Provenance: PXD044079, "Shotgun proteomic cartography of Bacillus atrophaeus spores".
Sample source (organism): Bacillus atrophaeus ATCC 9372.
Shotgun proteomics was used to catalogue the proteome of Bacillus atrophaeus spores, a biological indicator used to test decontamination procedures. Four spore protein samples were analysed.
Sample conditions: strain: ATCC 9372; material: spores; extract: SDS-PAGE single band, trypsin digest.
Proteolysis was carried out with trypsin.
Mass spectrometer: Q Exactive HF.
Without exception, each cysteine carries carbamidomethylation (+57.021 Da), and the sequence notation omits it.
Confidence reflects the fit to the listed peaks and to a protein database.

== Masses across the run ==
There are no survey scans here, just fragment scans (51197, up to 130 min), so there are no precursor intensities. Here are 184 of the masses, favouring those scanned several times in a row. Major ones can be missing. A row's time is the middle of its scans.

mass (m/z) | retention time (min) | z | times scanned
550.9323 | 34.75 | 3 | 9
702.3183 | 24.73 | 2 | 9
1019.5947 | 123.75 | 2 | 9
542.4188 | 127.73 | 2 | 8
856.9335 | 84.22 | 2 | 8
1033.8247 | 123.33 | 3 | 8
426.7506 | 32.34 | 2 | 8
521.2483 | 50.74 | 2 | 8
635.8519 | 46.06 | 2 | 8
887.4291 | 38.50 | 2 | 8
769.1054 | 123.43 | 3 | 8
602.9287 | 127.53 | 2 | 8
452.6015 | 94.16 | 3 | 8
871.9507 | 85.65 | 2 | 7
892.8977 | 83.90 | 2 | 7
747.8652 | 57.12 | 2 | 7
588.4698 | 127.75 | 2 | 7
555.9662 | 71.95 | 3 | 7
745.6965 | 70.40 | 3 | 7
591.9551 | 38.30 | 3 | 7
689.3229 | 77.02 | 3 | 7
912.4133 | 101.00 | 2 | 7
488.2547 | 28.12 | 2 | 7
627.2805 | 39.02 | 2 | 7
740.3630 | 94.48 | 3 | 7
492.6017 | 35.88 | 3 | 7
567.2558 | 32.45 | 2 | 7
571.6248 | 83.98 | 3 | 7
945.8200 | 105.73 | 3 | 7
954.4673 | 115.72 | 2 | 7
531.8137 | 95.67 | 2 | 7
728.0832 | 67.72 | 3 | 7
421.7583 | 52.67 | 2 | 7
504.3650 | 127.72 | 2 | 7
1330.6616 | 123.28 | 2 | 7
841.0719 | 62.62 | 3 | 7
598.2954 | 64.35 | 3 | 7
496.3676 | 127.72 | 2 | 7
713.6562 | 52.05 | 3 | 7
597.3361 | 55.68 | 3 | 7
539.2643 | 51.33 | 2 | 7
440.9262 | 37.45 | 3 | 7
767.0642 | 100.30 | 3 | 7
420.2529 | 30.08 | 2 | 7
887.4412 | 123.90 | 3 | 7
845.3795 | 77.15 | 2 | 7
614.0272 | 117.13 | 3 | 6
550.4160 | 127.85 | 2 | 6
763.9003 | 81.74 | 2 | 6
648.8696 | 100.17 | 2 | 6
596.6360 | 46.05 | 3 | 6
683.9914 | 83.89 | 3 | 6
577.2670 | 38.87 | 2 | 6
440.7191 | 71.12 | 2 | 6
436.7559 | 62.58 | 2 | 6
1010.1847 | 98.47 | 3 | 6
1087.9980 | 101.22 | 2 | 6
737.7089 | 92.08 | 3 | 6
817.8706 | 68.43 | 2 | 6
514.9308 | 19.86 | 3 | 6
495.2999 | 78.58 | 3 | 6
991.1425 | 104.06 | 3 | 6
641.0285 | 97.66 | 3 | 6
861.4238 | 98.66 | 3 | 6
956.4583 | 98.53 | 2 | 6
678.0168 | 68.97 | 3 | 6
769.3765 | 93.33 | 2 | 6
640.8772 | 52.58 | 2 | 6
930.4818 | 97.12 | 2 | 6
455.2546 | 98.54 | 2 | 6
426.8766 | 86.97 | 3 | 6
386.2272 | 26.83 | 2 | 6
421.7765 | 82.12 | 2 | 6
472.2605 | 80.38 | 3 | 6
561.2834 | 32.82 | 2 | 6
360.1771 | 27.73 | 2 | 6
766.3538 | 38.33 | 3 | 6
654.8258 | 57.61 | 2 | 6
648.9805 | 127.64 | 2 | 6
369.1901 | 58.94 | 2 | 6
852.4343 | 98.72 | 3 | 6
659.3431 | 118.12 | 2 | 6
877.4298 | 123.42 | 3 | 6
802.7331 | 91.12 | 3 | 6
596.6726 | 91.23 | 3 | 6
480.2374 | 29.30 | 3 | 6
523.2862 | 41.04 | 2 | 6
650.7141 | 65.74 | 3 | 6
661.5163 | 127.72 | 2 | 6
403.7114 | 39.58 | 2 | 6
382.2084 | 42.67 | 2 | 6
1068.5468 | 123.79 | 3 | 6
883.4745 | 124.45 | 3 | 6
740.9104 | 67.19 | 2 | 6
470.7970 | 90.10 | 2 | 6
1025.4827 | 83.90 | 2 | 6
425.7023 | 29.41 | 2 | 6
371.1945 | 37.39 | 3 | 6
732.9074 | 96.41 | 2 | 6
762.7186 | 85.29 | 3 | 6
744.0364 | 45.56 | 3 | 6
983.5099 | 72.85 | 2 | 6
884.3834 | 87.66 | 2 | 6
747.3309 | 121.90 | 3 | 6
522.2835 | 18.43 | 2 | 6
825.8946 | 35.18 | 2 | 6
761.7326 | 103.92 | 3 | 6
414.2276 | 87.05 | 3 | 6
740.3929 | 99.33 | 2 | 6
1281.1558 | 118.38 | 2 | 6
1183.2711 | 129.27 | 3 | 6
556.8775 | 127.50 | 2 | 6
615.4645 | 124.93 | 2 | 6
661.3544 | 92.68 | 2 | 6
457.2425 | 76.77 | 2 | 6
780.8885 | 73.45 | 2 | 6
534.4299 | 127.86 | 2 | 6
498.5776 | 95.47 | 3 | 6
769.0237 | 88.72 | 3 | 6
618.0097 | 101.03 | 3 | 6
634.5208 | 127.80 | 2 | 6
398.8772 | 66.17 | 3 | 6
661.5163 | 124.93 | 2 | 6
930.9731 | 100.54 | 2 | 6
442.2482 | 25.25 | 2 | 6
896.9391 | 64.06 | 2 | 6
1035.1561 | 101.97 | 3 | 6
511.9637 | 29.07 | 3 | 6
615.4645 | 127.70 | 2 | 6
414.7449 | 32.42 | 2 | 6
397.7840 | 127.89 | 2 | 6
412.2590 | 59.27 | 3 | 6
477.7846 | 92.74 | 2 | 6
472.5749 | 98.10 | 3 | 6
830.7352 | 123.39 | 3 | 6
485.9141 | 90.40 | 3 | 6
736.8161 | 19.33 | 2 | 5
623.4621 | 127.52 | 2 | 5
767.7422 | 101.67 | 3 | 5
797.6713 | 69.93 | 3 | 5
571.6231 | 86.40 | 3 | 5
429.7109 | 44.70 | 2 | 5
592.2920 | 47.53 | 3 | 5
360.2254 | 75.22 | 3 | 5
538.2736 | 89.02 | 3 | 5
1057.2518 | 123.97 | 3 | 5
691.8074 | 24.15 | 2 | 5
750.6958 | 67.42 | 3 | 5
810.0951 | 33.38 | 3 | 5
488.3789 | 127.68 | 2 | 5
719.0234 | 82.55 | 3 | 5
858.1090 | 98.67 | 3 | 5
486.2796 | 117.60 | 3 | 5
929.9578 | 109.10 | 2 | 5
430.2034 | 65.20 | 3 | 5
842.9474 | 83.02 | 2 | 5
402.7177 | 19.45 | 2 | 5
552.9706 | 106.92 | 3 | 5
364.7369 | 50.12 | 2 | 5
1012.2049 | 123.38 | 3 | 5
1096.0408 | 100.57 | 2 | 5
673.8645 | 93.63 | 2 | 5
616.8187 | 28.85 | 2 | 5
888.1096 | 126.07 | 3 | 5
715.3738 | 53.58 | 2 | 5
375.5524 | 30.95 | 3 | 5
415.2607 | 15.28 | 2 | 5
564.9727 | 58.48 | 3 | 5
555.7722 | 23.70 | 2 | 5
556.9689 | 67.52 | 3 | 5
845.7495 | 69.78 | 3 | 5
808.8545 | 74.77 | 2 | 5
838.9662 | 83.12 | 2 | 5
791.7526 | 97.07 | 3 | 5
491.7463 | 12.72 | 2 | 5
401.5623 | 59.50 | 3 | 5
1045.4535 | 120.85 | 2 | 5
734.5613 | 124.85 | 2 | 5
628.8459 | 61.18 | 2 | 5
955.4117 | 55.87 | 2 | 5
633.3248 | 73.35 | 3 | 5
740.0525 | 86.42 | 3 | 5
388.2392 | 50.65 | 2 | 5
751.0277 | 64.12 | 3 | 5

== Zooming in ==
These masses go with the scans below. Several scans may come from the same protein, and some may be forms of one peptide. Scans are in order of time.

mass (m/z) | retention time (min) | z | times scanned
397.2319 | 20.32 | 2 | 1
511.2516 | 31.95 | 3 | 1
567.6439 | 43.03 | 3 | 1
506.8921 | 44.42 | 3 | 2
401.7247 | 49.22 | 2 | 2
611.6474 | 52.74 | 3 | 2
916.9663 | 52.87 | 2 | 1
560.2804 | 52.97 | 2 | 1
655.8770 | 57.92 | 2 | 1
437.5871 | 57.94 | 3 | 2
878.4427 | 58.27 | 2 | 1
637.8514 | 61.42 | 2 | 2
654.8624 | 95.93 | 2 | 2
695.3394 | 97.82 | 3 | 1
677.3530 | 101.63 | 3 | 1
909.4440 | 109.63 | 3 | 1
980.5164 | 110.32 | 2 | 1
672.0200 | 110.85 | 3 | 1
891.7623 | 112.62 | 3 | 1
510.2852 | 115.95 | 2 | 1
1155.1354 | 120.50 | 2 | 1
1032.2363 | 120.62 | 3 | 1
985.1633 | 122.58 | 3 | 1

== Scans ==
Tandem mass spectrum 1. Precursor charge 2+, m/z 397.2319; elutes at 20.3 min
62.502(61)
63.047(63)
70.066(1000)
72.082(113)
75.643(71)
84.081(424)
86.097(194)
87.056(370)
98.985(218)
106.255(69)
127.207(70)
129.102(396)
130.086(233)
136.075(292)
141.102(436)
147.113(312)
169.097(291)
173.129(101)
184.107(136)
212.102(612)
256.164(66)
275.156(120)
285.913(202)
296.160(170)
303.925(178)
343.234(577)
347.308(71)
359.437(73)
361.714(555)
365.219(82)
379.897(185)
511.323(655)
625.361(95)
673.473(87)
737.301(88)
Annotation: {"70.07": "Imm-P", "72.08": "Imm-V", "84.08": "Imm-K-NH3", "87.06": "Imm-N", "129.10": "y1-H2O", "130.09": "y1-NH3", "141.10": "a2", "147.11": "y1", "169.10": "b2", "184.11": "int(PN-CO)", "212.10": "int(PN)", "256.16": "y5^2", "343.23": "y3", "361.71": "y7^2", "365.22": "int(PAPV)", "511.32": "y5", "625.36": "y6"}
First choice: APNPAPVK - confident, 99%
Source protein: 4-hydroxy-tetrahydrodipicolinate synthase (dapA, A0ABN3ZCG7)

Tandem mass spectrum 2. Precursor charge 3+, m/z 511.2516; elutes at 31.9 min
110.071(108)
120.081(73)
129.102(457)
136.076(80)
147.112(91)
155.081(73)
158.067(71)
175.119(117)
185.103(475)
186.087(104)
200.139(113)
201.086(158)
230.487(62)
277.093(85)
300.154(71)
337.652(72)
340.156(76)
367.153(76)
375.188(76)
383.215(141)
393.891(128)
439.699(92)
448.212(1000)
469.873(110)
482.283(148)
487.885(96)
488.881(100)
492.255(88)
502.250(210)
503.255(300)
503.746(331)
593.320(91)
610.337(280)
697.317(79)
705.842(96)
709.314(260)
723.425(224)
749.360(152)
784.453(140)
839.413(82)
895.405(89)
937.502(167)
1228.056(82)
Annotation: no assignments
First choice: no reliable match

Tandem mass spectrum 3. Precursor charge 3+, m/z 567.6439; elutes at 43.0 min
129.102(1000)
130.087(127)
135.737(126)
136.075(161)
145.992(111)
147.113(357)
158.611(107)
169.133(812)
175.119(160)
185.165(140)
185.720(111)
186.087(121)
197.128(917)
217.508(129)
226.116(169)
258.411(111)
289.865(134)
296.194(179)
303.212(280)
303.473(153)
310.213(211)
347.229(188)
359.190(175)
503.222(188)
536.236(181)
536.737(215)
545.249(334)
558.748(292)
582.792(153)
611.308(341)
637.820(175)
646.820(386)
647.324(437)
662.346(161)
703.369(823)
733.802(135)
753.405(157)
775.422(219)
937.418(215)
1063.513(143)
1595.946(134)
Annotation: {"129.10": "y1-H2O", "130.09": "y1-NH3", "147.11": "y1", "169.13": "a2", "197.13": "b2", "296.19": "b3", "310.21": "int(PVI)", "347.23": "y3", "582.79": "y11^2", "611.31": "y12^2", "637.82": "y13-H2O^2", "646.82": "y13^2", "647.32": "y13^2 13C", "703.37": "y14^2"}
First choice: VPVIAGTGSNNTKDSIK - probable, 90%
Source protein: 4-hydroxy-tetrahydrodipicolinate synthase (dapA, A0ABN3ZCG7)

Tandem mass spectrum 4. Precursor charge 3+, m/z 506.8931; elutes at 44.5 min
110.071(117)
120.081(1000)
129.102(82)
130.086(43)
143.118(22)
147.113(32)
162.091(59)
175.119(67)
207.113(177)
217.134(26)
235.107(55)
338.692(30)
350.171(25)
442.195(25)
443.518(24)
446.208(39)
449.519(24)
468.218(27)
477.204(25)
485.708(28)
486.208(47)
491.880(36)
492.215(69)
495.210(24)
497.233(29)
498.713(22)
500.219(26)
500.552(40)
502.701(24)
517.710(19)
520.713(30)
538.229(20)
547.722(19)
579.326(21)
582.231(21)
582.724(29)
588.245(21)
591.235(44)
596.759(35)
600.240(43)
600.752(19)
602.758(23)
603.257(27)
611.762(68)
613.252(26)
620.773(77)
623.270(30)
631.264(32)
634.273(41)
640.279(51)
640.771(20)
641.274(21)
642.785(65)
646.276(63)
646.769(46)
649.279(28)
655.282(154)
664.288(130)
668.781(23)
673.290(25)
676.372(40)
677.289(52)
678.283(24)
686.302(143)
Annotation: no assignments
First choice: no peptide assigned

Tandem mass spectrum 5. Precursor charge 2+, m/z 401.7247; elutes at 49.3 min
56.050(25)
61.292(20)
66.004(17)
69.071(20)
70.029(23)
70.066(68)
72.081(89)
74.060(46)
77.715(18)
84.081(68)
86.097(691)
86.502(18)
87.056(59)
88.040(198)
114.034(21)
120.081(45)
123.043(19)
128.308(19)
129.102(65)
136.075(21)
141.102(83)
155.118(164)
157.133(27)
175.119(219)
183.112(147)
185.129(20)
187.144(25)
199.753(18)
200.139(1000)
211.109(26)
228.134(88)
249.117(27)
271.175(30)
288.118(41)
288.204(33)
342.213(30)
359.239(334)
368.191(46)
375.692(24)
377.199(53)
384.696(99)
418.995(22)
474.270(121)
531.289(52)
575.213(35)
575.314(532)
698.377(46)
Annotation: {"74.06": "Imm-T", "86.10": "Imm-L/I", "87.06": "a1", "88.04": "Imm-D", "157.13": "int(AI-CO)", "175.12": "y1", "185.13": "int(AI)", "200.14": "a2", "211.11": "b2-NH3", "228.13": "b2", "271.18": "y2-NH3", "288.12": "int(TDA)", "288.20": "y2", "342.21": "y3-NH3", "359.24": "y3", "474.27": "y4", "575.31": "y5"}
First choice: NITDAIR - confident, 99%
Source protein: asparaginase (BATR1942_10075, A0ABM5LYI0)

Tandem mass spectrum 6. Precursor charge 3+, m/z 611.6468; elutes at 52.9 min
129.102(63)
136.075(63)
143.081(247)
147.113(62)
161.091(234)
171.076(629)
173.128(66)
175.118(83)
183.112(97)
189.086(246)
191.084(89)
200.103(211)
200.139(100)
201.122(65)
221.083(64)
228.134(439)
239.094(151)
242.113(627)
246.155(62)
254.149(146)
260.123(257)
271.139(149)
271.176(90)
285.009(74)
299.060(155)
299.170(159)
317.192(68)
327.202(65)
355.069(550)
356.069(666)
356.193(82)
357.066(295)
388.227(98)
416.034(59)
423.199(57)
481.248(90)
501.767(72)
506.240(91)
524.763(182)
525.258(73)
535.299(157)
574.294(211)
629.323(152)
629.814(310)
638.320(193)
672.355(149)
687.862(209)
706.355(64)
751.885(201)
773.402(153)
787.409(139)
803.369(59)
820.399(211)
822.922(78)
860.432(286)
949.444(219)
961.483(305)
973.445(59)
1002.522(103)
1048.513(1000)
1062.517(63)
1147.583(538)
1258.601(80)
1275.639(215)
Annotation: {"143.08": "int(AA)", "161.09": "a2", "171.08": "b2-H2O", "175.12": "y1", "189.09": "b2", "200.10": "int(AAG)", "200.14": "int(VQ-CO)", "228.13": "int(VQ)", "242.11": "b3-H2O", "246.16": "y2", "260.12": "b3", "271.14": "int(AAGA)", "299.17": "int(AVQ)", "317.19": "y3", "327.20": "int(VQV)", "356.19": "int(GAVQ)", "388.23": "y4", "481.25": "y9^2", "524.76": "y10^2", "535.30": "y5", "574.29": "y11^2", "629.32": "y12-H2O^2", "629.81": "y12-NH3^2", "638.32": "y12^2", "672.36": "y6", "687.86": "y13^2", "751.89": "y15^2", "773.40": "y7", "787.41": "y16^2", "822.92": "y17^2", "860.43": "y8", "961.48": "y9", "1048.51": "y10", "1147.58": "y11", "1275.64": "y12"}
First choice: STAAGAVQVSTSTHFAAAR - confident, 99%
Source protein: C1q domain-containing protein (BATR1942_15130, A0ABM5M1M3)

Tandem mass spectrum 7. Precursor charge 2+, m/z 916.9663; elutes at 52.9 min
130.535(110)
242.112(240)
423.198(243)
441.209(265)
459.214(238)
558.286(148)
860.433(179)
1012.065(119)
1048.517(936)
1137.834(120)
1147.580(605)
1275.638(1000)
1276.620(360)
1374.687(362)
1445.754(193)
The same neutral mass as scan 6, in a different charge state and at about the same time. The peaks in common include scan 6's y8, y10, y11 and y12.
Annotation: {"242.11": "b3-H2O", "441.21": "b6-H2O", "459.21": "b6", "558.29": "b7", "860.43": "y8", "1048.52": "y10", "1147.58": "y11", "1275.64": "y12", "1374.69": "y13", "1445.75": "y14"}
First choice: STAAGAVQVSTSTHFAAAR - probable, 90%
Source protein: C1q domain-containing protein (BATR1942_15130, A0ABM5M1M3)

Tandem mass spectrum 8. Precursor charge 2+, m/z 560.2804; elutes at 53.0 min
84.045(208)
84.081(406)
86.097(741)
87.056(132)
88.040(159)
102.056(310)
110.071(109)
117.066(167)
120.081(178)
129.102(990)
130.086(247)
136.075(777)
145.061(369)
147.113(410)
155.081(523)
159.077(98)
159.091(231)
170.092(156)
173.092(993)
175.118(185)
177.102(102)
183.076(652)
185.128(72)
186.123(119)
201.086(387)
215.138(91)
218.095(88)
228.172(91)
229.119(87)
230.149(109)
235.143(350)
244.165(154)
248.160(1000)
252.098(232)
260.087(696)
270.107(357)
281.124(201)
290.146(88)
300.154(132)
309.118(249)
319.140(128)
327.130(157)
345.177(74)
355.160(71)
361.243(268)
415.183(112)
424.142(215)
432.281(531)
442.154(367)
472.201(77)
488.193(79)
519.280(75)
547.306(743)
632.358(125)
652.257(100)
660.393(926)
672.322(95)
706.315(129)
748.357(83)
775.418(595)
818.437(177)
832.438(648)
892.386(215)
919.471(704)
Annotation: {"84.05": "Imm-E-H2O", "84.08": "Imm-K-NH3", "86.10": "Imm-L/I", "88.04": "Imm-D", "102.06": "a1", "117.07": "int(SG-CO)", "129.10": "y1-H2O", "130.09": "y1-NH3", "145.06": "int(SG)", "147.11": "y1", "159.08": "int(AS)", "173.09": "a2", "183.08": "b2-H2O", "185.13": "int(AI)", "201.09": "b2", "215.14": "int(IT)", "229.12": "int(DL)", "230.15": "y2-H2O", "248.16": "y2", "260.09": "int(SGD)", "270.11": "b3-H2O", "300.15": "int(LDA)", "327.13": "b4-H2O", "361.24": "y3", "415.18": "int(DLDA)", "432.28": "y4", "442.15": "b5-H2O", "547.31": "y5", "660.39": "y6", "775.42": "y7", "832.44": "y8", "919.47": "y9"}
First choice: EASGDLDAITK - confident, 99%
Source protein: 4-hydroxy-tetrahydrodipicolinate synthase (dapA, A0ABN3ZCG7)

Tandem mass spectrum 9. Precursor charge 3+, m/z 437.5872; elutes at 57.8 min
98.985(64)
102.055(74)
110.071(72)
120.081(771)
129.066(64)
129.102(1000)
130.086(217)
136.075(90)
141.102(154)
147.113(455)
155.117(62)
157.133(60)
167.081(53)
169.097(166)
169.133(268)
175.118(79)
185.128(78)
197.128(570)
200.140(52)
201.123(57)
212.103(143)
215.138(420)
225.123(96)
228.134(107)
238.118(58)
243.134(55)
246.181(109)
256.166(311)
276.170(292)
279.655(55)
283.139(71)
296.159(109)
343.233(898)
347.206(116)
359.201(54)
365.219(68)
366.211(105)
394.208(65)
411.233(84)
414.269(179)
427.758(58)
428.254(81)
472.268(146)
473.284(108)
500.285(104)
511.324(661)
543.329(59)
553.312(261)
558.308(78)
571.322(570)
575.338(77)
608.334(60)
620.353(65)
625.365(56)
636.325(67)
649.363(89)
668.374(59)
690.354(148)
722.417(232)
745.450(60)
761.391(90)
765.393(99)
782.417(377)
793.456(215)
Relative to scan 1, the neutral mass is about 517.29 Da heavier. The peaks in common include scan 1's y1, y3, y5, y5^2 and y6.
Annotation: {"102.06": "a1", "120.08": "Imm-F", "129.10": "y1-H2O", "130.09": "y1-NH3", "141.10": "int(AP-CO)", "147.11": "y1", "169.10": "int(AP)", "169.13": "int(PV-CO)", "197.13": "int(PV)", "200.14": "int(KA)", "212.10": "int(PN)", "215.14": "a2", "225.12": "b2-H2O", "243.13": "b2", "246.18": "y2", "256.17": "y5^2", "276.17": "int(FK)", "283.14": "int(APN)", "343.23": "y3", "347.21": "int(FKA)", "365.22": "int(PAPV)", "411.23": "int(KAPN)", "414.27": "y4", "500.29": "b4-H2O", "511.32": "y5", "571.32": "b5-H2O", "608.33": "y6-NH3", "625.37": "y6", "668.37": "b6-H2O", "722.42": "y7", "782.42": "b7-H2O", "793.46": "y8"}
First choice: ELFKAPNPAPVK - confident, 99%
Source protein: 4-hydroxy-tetrahydrodipicolinate synthase (dapA, A0ABN3ZCG7)

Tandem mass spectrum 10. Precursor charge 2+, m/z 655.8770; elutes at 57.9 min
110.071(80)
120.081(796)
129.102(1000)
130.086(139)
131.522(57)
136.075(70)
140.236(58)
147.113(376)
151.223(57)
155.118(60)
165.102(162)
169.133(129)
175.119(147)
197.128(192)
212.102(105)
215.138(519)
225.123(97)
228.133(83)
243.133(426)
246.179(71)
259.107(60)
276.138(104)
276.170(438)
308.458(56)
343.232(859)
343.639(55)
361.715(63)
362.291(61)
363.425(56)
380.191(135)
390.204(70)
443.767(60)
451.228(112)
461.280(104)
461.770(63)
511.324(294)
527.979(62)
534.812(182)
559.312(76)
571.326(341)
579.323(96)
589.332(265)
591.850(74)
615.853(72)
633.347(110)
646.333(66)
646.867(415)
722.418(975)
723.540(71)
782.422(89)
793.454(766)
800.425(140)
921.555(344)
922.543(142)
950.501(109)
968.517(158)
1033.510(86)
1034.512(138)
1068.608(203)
The same neutral mass as scan 9, in a different charge state and at about the same time. The peaks in common include scan 9's b2, y1, y2, y3, y5, y7 and y8.
Annotation: {"120.08": "Imm-F", "129.10": "y1-H2O", "130.09": "y1-NH3", "147.11": "y1", "169.13": "int(PV-CO)", "197.13": "int(PV)", "212.10": "int(PN)", "215.14": "a2", "225.12": "b2-H2O", "243.13": "b2", "246.18": "y2", "276.17": "int(FK)", "343.23": "y3", "361.72": "y7^2", "380.19": "int(APNP)", "390.20": "b3", "461.28": "y9^2", "511.32": "y5", "534.81": "y10^2", "571.33": "b5-H2O", "589.33": "b5", "646.87": "precursor-H2O^2", "722.42": "y7", "782.42": "b7-H2O", "793.45": "y8", "800.43": "b7", "921.56": "y9", "950.50": "b9-H2O", "968.52": "b9", "1068.61": "y10"}
First choice: ELFKAPNPAPVK - confident, 99%
Source protein: 4-hydroxy-tetrahydrodipicolinate synthase (dapA, A0ABN3ZCG7)

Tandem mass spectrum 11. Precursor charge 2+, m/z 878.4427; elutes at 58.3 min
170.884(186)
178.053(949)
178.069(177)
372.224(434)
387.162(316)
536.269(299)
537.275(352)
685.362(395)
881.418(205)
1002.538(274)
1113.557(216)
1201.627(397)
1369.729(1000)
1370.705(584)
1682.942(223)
Annotation: {"372.22": "y4", "387.16": "b4", "685.36": "y13^2", "1002.54": "y9", "1113.56": "y10-NH3", "1201.63": "y11", "1369.73": "y13"}
First choice: NGNTPAAQQNQLFGPAK - probable, 90%
Source protein: C1q domain-containing protein (BATR1942_15130, A0ABM5M1M3)

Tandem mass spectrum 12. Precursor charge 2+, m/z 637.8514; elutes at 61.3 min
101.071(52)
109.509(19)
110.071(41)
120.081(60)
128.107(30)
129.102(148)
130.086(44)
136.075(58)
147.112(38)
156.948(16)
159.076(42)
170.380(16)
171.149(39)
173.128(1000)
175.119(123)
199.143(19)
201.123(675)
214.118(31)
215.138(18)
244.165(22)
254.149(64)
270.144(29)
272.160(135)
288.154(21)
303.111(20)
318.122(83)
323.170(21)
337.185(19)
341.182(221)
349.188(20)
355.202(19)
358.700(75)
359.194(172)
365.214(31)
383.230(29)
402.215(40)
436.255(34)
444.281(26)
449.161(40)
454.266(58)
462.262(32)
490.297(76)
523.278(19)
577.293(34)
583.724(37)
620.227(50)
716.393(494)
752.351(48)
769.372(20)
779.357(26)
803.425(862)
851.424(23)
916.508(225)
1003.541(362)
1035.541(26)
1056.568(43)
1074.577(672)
Annotation: {"159.08": "int(AS)", "173.13": "a2", "175.12": "y1", "201.12": "b2", "215.14": "int(TI)", "244.17": "a3", "254.15": "b3-H2O", "270.14": "int(SIS-H2O)", "272.16": "b3", "288.15": "int(SIS)", "341.18": "b4-H2O", "358.70": "y6^2", "359.19": "b4", "402.22": "y7^2", "454.27": "b5-H2O", "490.30": "y4", "716.39": "y6", "803.43": "y7", "916.51": "y8", "1003.54": "y9", "1056.57": "y10-H2O", "1074.58": "y10"}
First choice: TVASISPETTIR - confident, 99%
Source protein: 4-hydroxy-tetrahydrodipicolinate synthase (dapA, A0ABN3ZCG7)

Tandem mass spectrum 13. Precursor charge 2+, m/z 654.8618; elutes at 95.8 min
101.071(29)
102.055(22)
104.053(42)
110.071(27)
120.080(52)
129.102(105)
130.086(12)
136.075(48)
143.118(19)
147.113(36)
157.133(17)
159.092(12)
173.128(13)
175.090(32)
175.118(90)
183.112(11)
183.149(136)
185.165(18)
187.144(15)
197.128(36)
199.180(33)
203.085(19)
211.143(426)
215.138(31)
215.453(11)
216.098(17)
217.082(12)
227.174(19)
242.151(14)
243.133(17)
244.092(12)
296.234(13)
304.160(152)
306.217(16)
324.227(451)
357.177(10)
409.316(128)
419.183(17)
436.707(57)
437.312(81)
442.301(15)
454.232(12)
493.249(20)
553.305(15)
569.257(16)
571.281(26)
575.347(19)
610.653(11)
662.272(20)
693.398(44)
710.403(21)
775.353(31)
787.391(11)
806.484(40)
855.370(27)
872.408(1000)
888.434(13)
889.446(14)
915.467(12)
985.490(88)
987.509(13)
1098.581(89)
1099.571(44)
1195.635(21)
Annotation: {"102.06": "Imm-E", "175.12": "y1", "183.15": "a2", "199.18": "int(LI-CO)", "211.14": "b2", "216.10": "int(NE-CO)", "227.17": "int(LI)", "244.09": "int(NE)", "296.23": "a3", "304.16": "y2", "306.22": "b3-H2O", "324.23": "b3", "357.18": "int(LNE)", "409.32": "a4", "419.18": "y3", "436.71": "y7^2", "437.31": "b4", "493.25": "y8^2", "569.26": "int(PLNED)", "662.27": "y5", "775.35": "y6", "872.41": "y7", "985.49": "y8", "1098.58": "y9", "1195.64": "y10"}
First choice: LPLIPLNEDER - confident, 99%
Source protein: 4-hydroxy-tetrahydrodipicolinate synthase (dapA, A0ABN3ZCG7)

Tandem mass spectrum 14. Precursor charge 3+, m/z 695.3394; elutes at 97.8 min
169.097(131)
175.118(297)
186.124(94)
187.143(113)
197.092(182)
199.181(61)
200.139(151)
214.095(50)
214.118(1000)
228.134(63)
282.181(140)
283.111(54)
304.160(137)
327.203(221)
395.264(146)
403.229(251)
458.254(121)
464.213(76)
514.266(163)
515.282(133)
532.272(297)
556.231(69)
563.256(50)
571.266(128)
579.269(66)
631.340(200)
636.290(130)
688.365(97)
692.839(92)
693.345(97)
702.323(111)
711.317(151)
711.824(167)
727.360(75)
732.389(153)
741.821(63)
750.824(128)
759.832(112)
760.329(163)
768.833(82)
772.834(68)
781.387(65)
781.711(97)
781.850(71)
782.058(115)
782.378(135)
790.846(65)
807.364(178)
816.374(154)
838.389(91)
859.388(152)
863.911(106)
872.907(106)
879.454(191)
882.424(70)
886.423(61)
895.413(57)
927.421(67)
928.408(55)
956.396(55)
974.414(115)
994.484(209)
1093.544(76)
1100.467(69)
Annotation: no assignments
First choice: unassigned

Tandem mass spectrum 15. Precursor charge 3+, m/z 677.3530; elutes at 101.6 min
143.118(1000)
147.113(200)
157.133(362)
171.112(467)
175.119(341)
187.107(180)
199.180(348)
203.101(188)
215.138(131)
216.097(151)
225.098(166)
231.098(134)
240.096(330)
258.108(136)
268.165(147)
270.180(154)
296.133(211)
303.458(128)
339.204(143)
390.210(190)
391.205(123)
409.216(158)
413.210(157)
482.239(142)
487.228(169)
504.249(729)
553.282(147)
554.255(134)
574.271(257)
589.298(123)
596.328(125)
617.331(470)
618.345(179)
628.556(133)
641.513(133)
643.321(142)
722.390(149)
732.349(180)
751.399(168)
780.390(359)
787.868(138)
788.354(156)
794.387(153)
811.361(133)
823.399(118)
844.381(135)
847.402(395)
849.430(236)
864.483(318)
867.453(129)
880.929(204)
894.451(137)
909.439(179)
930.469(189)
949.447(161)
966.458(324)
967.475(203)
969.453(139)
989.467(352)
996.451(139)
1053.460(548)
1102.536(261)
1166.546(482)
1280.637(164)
Annotation: {"143.12": "a2", "147.11": "y1", "171.11": "b2", "270.18": "b3", "296.13": "int(ASH)", "339.20": "b4-H2O", "390.21": "y3-NH3", "409.22": "int(ASHI)", "751.40": "b8", "794.39": "y6", "864.48": "b9", "880.93": "y16^2", "930.47": "y17^2", "989.47": "y9-CH4SO", "996.45": "y8", "1053.46": "y9", "1166.55": "y10"}
First choice: GIVSVASHIIGSDMQQM(ox)IK - possible, 55%; alternatively GIVSVASHIIGSDM(ox)QQMIK - unlikely, 35%
The site of the modification is ambiguous.
Source protein: 4-hydroxy-tetrahydrodipicolinate synthase (dapA, A0ABN3ZCG7)

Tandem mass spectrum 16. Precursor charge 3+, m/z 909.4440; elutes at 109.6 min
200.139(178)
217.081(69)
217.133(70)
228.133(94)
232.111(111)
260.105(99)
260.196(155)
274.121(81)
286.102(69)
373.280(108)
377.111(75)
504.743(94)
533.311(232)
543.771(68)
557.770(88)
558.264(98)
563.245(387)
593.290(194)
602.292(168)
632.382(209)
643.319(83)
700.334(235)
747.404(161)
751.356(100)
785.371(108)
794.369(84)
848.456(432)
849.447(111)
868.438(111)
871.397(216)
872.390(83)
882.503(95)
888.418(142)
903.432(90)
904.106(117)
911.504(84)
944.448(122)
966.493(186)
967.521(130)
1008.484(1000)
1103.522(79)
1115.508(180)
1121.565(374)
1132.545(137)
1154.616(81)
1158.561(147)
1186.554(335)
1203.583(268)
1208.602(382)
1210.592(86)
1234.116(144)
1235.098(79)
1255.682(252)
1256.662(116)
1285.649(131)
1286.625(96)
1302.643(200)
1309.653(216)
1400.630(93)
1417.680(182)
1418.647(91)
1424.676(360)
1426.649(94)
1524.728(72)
Annotation: {"217.08": "int(DT)", "232.11": "a2", "260.11": "b2", "260.20": "y2", "274.12": "int(LC)", "373.28": "y3", "377.11": "int(CTD)", "504.74": "y8^2", "533.31": "y4", "557.77": "b9-H2O^2", "558.26": "b9-NH3^2", "593.29": "b10-H2O^2", "602.29": "b10^2", "632.38": "y5", "643.32": "b11-NH3^2", "700.33": "b12-H2O^2", "747.40": "y6", "751.36": "b13-NH3^2", "794.37": "b14-H2O^2", "848.46": "y7", "871.40": "b7-NH3", "888.42": "b7", "903.43": "precursor-H2O^3", "1008.48": "y8", "1115.51": "b9-NH3", "1121.57": "y9", "1132.55": "b9", "1186.55": "b10-NH3", "1203.58": "b10", "1208.60": "y10", "1234.12": "y21^2", "1302.64": "b11", "1309.65": "y11", "1400.63": "b12-NH3", "1417.68": "b12", "1424.68": "y12"}
First choice: QMTLEREPFAVDTSLCTDVCLLK - confident, 99%
Source protein: asparaginase (BATR1942_10075, A0ABM5LYI0)

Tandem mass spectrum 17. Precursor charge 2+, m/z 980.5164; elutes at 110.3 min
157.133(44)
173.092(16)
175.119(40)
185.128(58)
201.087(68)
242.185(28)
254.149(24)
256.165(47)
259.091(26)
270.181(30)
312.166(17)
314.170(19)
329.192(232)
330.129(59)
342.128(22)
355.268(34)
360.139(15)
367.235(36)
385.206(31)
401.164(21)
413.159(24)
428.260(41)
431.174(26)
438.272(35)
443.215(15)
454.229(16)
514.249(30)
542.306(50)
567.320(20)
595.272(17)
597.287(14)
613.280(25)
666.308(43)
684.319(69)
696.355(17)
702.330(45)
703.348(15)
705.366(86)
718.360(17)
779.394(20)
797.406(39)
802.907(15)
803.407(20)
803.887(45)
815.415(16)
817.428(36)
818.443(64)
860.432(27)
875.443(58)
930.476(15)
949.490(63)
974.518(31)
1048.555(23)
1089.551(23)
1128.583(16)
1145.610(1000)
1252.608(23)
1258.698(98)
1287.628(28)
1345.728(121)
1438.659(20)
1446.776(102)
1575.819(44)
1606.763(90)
Annotation: {"157.13": "a2", "173.09": "int(AE-CO)", "175.12": "y1", "185.13": "b2", "201.09": "int(AE)", "254.15": "int(VPG)", "256.17": "b3", "259.09": "int(EE)", "312.17": "y3-NH3", "314.17": "int(IAE)", "329.19": "y3", "330.13": "int(AEE)", "342.13": "int(EET-H2O)", "360.14": "int(EET)", "385.21": "b4", "428.26": "y4", "431.17": "int(AEET)", "443.22": "int(IAEE)", "514.25": "b5", "542.31": "y5", "597.29": "b6-H2O", "684.32": "b7-H2O", "702.33": "b7", "705.37": "y6", "718.36": "int(PVMLYN)", "797.41": "b8-H2O", "815.42": "b8", "818.44": "y7", "949.49": "y8", "1048.56": "y9", "1128.58": "y10-NH3", "1145.61": "y10", "1258.70": "y11", "1345.73": "y12", "1446.78": "y13", "1575.82": "y14"}
First choice: AIAEETSLPVMLYNVPGR - confident, 99%
Source protein: 4-hydroxy-tetrahydrodipicolinate synthase (dapA, A0ABN3ZCG7)

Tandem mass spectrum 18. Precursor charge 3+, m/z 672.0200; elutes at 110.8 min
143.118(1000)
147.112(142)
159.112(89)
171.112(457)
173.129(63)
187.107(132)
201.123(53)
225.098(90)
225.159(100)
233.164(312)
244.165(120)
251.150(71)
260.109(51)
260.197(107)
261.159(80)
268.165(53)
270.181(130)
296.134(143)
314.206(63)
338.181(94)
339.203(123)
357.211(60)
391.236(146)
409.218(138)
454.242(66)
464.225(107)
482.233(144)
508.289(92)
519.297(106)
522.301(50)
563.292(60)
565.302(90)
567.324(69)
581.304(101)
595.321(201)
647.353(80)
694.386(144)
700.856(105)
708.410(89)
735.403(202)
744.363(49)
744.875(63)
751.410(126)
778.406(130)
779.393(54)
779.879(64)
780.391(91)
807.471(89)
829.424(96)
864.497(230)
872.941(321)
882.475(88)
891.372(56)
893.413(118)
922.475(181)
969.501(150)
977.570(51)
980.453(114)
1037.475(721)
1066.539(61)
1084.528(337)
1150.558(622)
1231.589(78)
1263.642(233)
Annotation: {"143.12": "a2", "147.11": "y1", "159.11": "int(VS-CO)", "171.11": "b2", "187.11": "int(VS)", "225.10": "int(SH)", "251.15": "int(HI)", "260.11": "int(MQ)", "260.20": "y2", "270.18": "b3", "296.13": "int(ASH)", "338.18": "int(SHI)", "339.20": "b4-H2O", "357.21": "b4", "391.24": "y3", "409.22": "int(ASHI)", "519.30": "y4", "647.35": "y5", "700.86": "y12^2", "744.36": "y13^2", "751.41": "b8", "779.88": "y14^2", "829.42": "y15^2", "864.50": "b9", "872.94": "y16^2", "893.41": "y7", "922.48": "y17^2", "977.57": "b10", "980.45": "y8", "1037.48": "y9", "1150.56": "y10", "1263.64": "y11"}
First choice: GIVSVASHIIGSDMQQMIK - confident, 99%
Source protein: 4-hydroxy-tetrahydrodipicolinate synthase (dapA, A0ABN3ZCG7)

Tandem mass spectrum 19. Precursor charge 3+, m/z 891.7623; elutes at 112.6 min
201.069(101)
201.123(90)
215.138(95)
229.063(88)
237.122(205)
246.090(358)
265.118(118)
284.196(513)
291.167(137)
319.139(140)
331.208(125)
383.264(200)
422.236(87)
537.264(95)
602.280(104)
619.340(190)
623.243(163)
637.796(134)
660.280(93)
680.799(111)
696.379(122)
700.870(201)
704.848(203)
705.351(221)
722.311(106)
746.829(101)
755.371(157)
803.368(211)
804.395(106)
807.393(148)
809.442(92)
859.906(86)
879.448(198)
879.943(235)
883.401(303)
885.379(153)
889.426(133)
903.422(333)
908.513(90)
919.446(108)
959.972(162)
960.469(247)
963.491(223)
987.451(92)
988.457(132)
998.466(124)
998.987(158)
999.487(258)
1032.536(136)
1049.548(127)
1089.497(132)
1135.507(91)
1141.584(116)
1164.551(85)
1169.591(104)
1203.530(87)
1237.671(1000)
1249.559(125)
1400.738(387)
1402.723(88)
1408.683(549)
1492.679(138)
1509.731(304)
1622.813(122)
Annotation: {"229.06": "b2-NH3", "246.09": "b2", "319.14": "int(NFG)", "422.24": "y3", "537.26": "y4", "660.28": "b6-NH3", "704.85": "y12^2", "705.35": "y12^2 13C", "755.37": "y13^2", "807.39": "y7", "963.49": "y17^2", "998.99": "y18^2", "999.49": "y18^2 13C", "1049.55": "y9", "1164.55": "b11", "1408.68": "y12", "1492.68": "b14-NH3", "1509.73": "b14", "1622.81": "y14"}
First choice: MNFGNIATAMITPFDNKGNVDFQK - probable, 90%
Source protein: 4-hydroxy-tetrahydrodipicolinate synthase (dapA, A0ABN3ZCG7)

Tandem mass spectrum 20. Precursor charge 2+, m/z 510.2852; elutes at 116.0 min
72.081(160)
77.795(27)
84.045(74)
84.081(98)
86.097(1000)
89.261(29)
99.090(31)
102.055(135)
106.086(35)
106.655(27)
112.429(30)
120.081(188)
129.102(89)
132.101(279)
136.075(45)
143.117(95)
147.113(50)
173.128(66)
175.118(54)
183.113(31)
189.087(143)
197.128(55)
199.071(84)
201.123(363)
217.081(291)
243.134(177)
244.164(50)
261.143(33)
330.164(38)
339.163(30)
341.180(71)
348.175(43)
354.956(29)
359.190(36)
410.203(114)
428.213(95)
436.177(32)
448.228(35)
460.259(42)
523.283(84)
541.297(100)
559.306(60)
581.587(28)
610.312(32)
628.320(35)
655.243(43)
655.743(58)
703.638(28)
Annotation: {"84.05": "Imm-E-H2O", "86.10": "Imm-L/I", "102.06": "Imm-E", "132.10": "y1", "173.13": "a2", "183.11": "b2-H2O", "189.09": "int(SE-CO)", "199.07": "int(SE-H2O)", "201.12": "b2", "217.08": "int(SE)", "243.13": "y2-H2O", "261.14": "y2", "330.16": "y3-H2O", "348.18": "y3", "359.19": "int(LSSA)", "541.30": "b6-H2O", "559.31": "b6"}
First choice: LSLSSAISEL - confident, 99%
Source protein: 4-hydroxy-tetrahydrodipicolinate synthase (dapA, A0ABN3ZCG7)

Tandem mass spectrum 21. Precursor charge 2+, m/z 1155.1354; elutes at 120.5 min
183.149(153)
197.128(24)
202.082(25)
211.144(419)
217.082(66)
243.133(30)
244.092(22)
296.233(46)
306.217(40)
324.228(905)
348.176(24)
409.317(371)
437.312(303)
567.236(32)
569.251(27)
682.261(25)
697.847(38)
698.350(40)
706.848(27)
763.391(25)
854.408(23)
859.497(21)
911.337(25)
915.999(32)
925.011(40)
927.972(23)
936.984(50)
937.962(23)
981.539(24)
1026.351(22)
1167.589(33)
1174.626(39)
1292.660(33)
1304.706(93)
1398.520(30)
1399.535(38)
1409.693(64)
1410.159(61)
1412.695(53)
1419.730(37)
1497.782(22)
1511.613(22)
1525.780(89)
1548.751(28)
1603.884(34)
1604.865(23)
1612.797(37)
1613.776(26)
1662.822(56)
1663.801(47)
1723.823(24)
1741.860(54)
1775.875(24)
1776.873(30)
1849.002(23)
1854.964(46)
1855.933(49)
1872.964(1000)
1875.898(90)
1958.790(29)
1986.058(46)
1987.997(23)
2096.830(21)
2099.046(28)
Against scan 13, this peptide measures about 1000.55 Da heavier. Shared peaks include scan 13's b2, b3 and b4. Moved by the same mass: scan 13's y2 to 1304.71 (y12 here), y3 to 1419.73 (y13 here), y5 to 1662.82 (y15 here), y6 to 1775.88 (y16 here), y7 to 1872.96 (y17 here).
Annotation: {"183.15": "a2", "211.14": "b2", "217.08": "int(SE)", "243.13": "y2-H2O", "244.09": "int(NE)", "296.23": "a3", "306.22": "b3-H2O", "324.23": "b3", "348.18": "y3", "409.32": "a4", "437.31": "b4", "916.00": "b17-H2O^2", "925.01": "b17^2", "927.97": "y17-H2O^2", "936.98": "y17^2", "981.54": "b18^2", "1304.71": "y12", "1419.73": "y13", "1548.75": "y14", "1603.88": "b14", "1662.82": "y15", "1775.88": "y16", "1776.87": "y16 13C", "1849.00": "b17", "1854.96": "y17-H2O", "1855.93": "y17-NH3", "1872.96": "y17", "1986.06": "y18"}
First choice: LPLIPLNEDERLSLSSAISEL - confident, 99%
Source protein: 4-hydroxy-tetrahydrodipicolinate synthase (dapA, A0ABN3ZCG7)
Another precursor seems to contribute: SNNESLPVLLWIHGGGYILGSIDDNDDTCMR [z=3] - b2 202.08, y4 567.24, y5 682.26, y7 911.34, y12 1398.52, y13 1511.61

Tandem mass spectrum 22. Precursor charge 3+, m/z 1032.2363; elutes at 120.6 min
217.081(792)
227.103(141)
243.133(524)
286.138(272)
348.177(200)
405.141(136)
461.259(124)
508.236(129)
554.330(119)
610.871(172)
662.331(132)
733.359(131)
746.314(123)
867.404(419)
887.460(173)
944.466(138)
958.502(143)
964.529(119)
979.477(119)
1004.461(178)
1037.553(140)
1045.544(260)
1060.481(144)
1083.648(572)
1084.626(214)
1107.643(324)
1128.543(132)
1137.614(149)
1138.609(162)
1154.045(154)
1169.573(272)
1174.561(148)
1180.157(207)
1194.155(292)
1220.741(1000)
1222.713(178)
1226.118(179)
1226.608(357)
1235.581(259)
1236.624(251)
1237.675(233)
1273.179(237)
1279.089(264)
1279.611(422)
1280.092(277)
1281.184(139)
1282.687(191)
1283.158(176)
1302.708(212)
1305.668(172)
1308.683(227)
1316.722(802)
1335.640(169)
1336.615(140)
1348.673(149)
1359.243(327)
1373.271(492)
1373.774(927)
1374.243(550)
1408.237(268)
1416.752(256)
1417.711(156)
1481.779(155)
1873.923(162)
Annotation: {"243.13": "y2-H2O", "286.14": "b3", "348.18": "y3", "461.26": "y4", "554.33": "b11^2", "610.87": "b12^2", "1037.55": "b19^2", "1107.64": "b11", "1137.61": "b21^2", "1194.16": "b22^2", "1220.74": "b12", "1237.68": "b23^2", "1281.18": "b24^2", "1316.72": "b25^2", "1373.27": "b26^2", "1373.77": "b26^2 13C", "1408.24": "b27-NH3^2", "1416.75": "b27^2"}
First choice: GLDVGSVRLPLIPLNEDERLSLSSAISEL at M+2 - probable, 90%
Source protein: 4-hydroxy-tetrahydrodipicolinate synthase (dapA, A0ABN3ZCG7)

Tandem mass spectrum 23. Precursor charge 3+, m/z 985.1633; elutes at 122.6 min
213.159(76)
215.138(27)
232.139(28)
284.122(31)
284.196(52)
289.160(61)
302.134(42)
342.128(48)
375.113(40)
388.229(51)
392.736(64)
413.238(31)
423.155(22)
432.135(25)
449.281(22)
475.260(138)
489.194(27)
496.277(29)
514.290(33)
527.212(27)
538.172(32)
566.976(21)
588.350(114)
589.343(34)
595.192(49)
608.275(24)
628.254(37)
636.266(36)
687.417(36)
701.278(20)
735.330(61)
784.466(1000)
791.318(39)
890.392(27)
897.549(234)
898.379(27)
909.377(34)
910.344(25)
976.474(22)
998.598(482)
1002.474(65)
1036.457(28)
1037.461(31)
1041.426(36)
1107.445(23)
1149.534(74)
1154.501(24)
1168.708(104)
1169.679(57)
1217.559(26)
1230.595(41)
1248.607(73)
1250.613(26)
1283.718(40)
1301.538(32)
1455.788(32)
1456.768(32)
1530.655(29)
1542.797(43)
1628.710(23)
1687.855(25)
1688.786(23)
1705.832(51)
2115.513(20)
Annotation: {"213.16": "b2", "215.14": "int(LT)", "232.14": "y2", "284.12": "int(AET-H2O)", "284.20": "b3", "289.16": "y3", "302.13": "int(AET)", "342.13": "int(PED)", "375.11": "int(SGDD)", "388.23": "y4", "392.74": "y8^2", "413.24": "b4", "449.28": "y9^2", "475.26": "y5", "489.19": "int(PEDF)", "496.28": "b5-H2O", "514.29": "b5", "588.35": "y6", "636.27": "int(PEDFF)", "687.42": "y7", "735.33": "int(PEDFFV)", "784.47": "y8", "897.55": "y9", "998.60": "y10", "1002.47": "b9", "1149.53": "b10", "1168.71": "y12", "1230.60": "b11-H2O", "1248.61": "b11", "1283.72": "y13", "1455.79": "y15", "1542.80": "y16", "1687.86": "y17-H2O"}
First choice: IVAETPEDFFVYSGDDGLTLPVLSVGGR - confident, 99%
Source protein: 4-hydroxy-tetrahydrodipicolinate synthase (dapA, A0ABN3ZCG7)

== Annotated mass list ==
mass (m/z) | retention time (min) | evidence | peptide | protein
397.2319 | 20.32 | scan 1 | APNPAPVK | dapA
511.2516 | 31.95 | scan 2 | unknown | -
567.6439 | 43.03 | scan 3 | VPVIAGTGSNNTKDSIK | dapA
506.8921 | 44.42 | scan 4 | unknown | -
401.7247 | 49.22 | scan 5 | NITDAIR | asparaginase (A0ABM5LYI0)
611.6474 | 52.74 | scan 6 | STAAGAVQVSTSTHFAAAR | C1q domain-containing protein (A0ABM5M1M3)
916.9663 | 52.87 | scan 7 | STAAGAVQVSTSTHFAAAR | C1q domain-containing protein (A0ABM5M1M3)
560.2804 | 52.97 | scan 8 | EASGDLDAITK | dapA
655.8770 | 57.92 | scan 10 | ELFKAPNPAPVK | dapA
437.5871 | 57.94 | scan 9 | ELFKAPNPAPVK | dapA
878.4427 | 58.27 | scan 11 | NGNTPAAQQNQLFGPAK | C1q domain-containing protein (A0ABM5M1M3)
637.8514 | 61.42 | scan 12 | TVASISPETTIR | dapA
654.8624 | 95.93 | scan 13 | LPLIPLNEDER | dapA
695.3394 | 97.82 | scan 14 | unknown | -
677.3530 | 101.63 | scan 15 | GIVSVASHIIGSDMQQM(ox)IK (site uncertain) | dapA
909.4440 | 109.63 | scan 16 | QMTLEREPFAVDTSLCTDVCLLK | asparaginase (A0ABM5LYI0)
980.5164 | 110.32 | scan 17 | AIAEETSLPVMLYNVPGR | dapA
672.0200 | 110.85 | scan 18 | GIVSVASHIIGSDMQQMIK | dapA
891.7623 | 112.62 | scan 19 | MNFGNIATAMITPFDNKGNVDFQK | dapA
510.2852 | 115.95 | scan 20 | LSLSSAISEL | dapA
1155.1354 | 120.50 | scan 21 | LPLIPLNEDERLSLSSAISEL | dapA
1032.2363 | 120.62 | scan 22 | GLDVGSVRLPLIPLNEDERLSLSSAISEL at M+2 | dapA
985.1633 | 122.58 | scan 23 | IVAETPEDFFVYSGDDGLTLPVLSVGGR | dapA

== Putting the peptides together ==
- Scans 1, 3, 8, 9, 10, 12, 13, 15, 17, 18, 19, 20, 21, 22 and 23: 13 peptides of 4-hydroxy-tetrahydrodipicolinate synthase (dapA, A0ABN3ZCG7). These scans cover residues 1-24, 72-88, 122-151, 163-220, 243-254 and 261-289 of its 289 residues.
- Scans 5 and 16: 2 peptides of asparaginase (BATR1942_10075, A0ABM5LYI0). These scans cover residues 125-131 and 186-208 of its 328 residues.
- Scans 6, 7 and 11: 2 peptides of C1q domain-containing protein (BATR1942_15130, A0ABM5M1M3). These scans cover residues 28-44 and 161-179 of its 185 residues.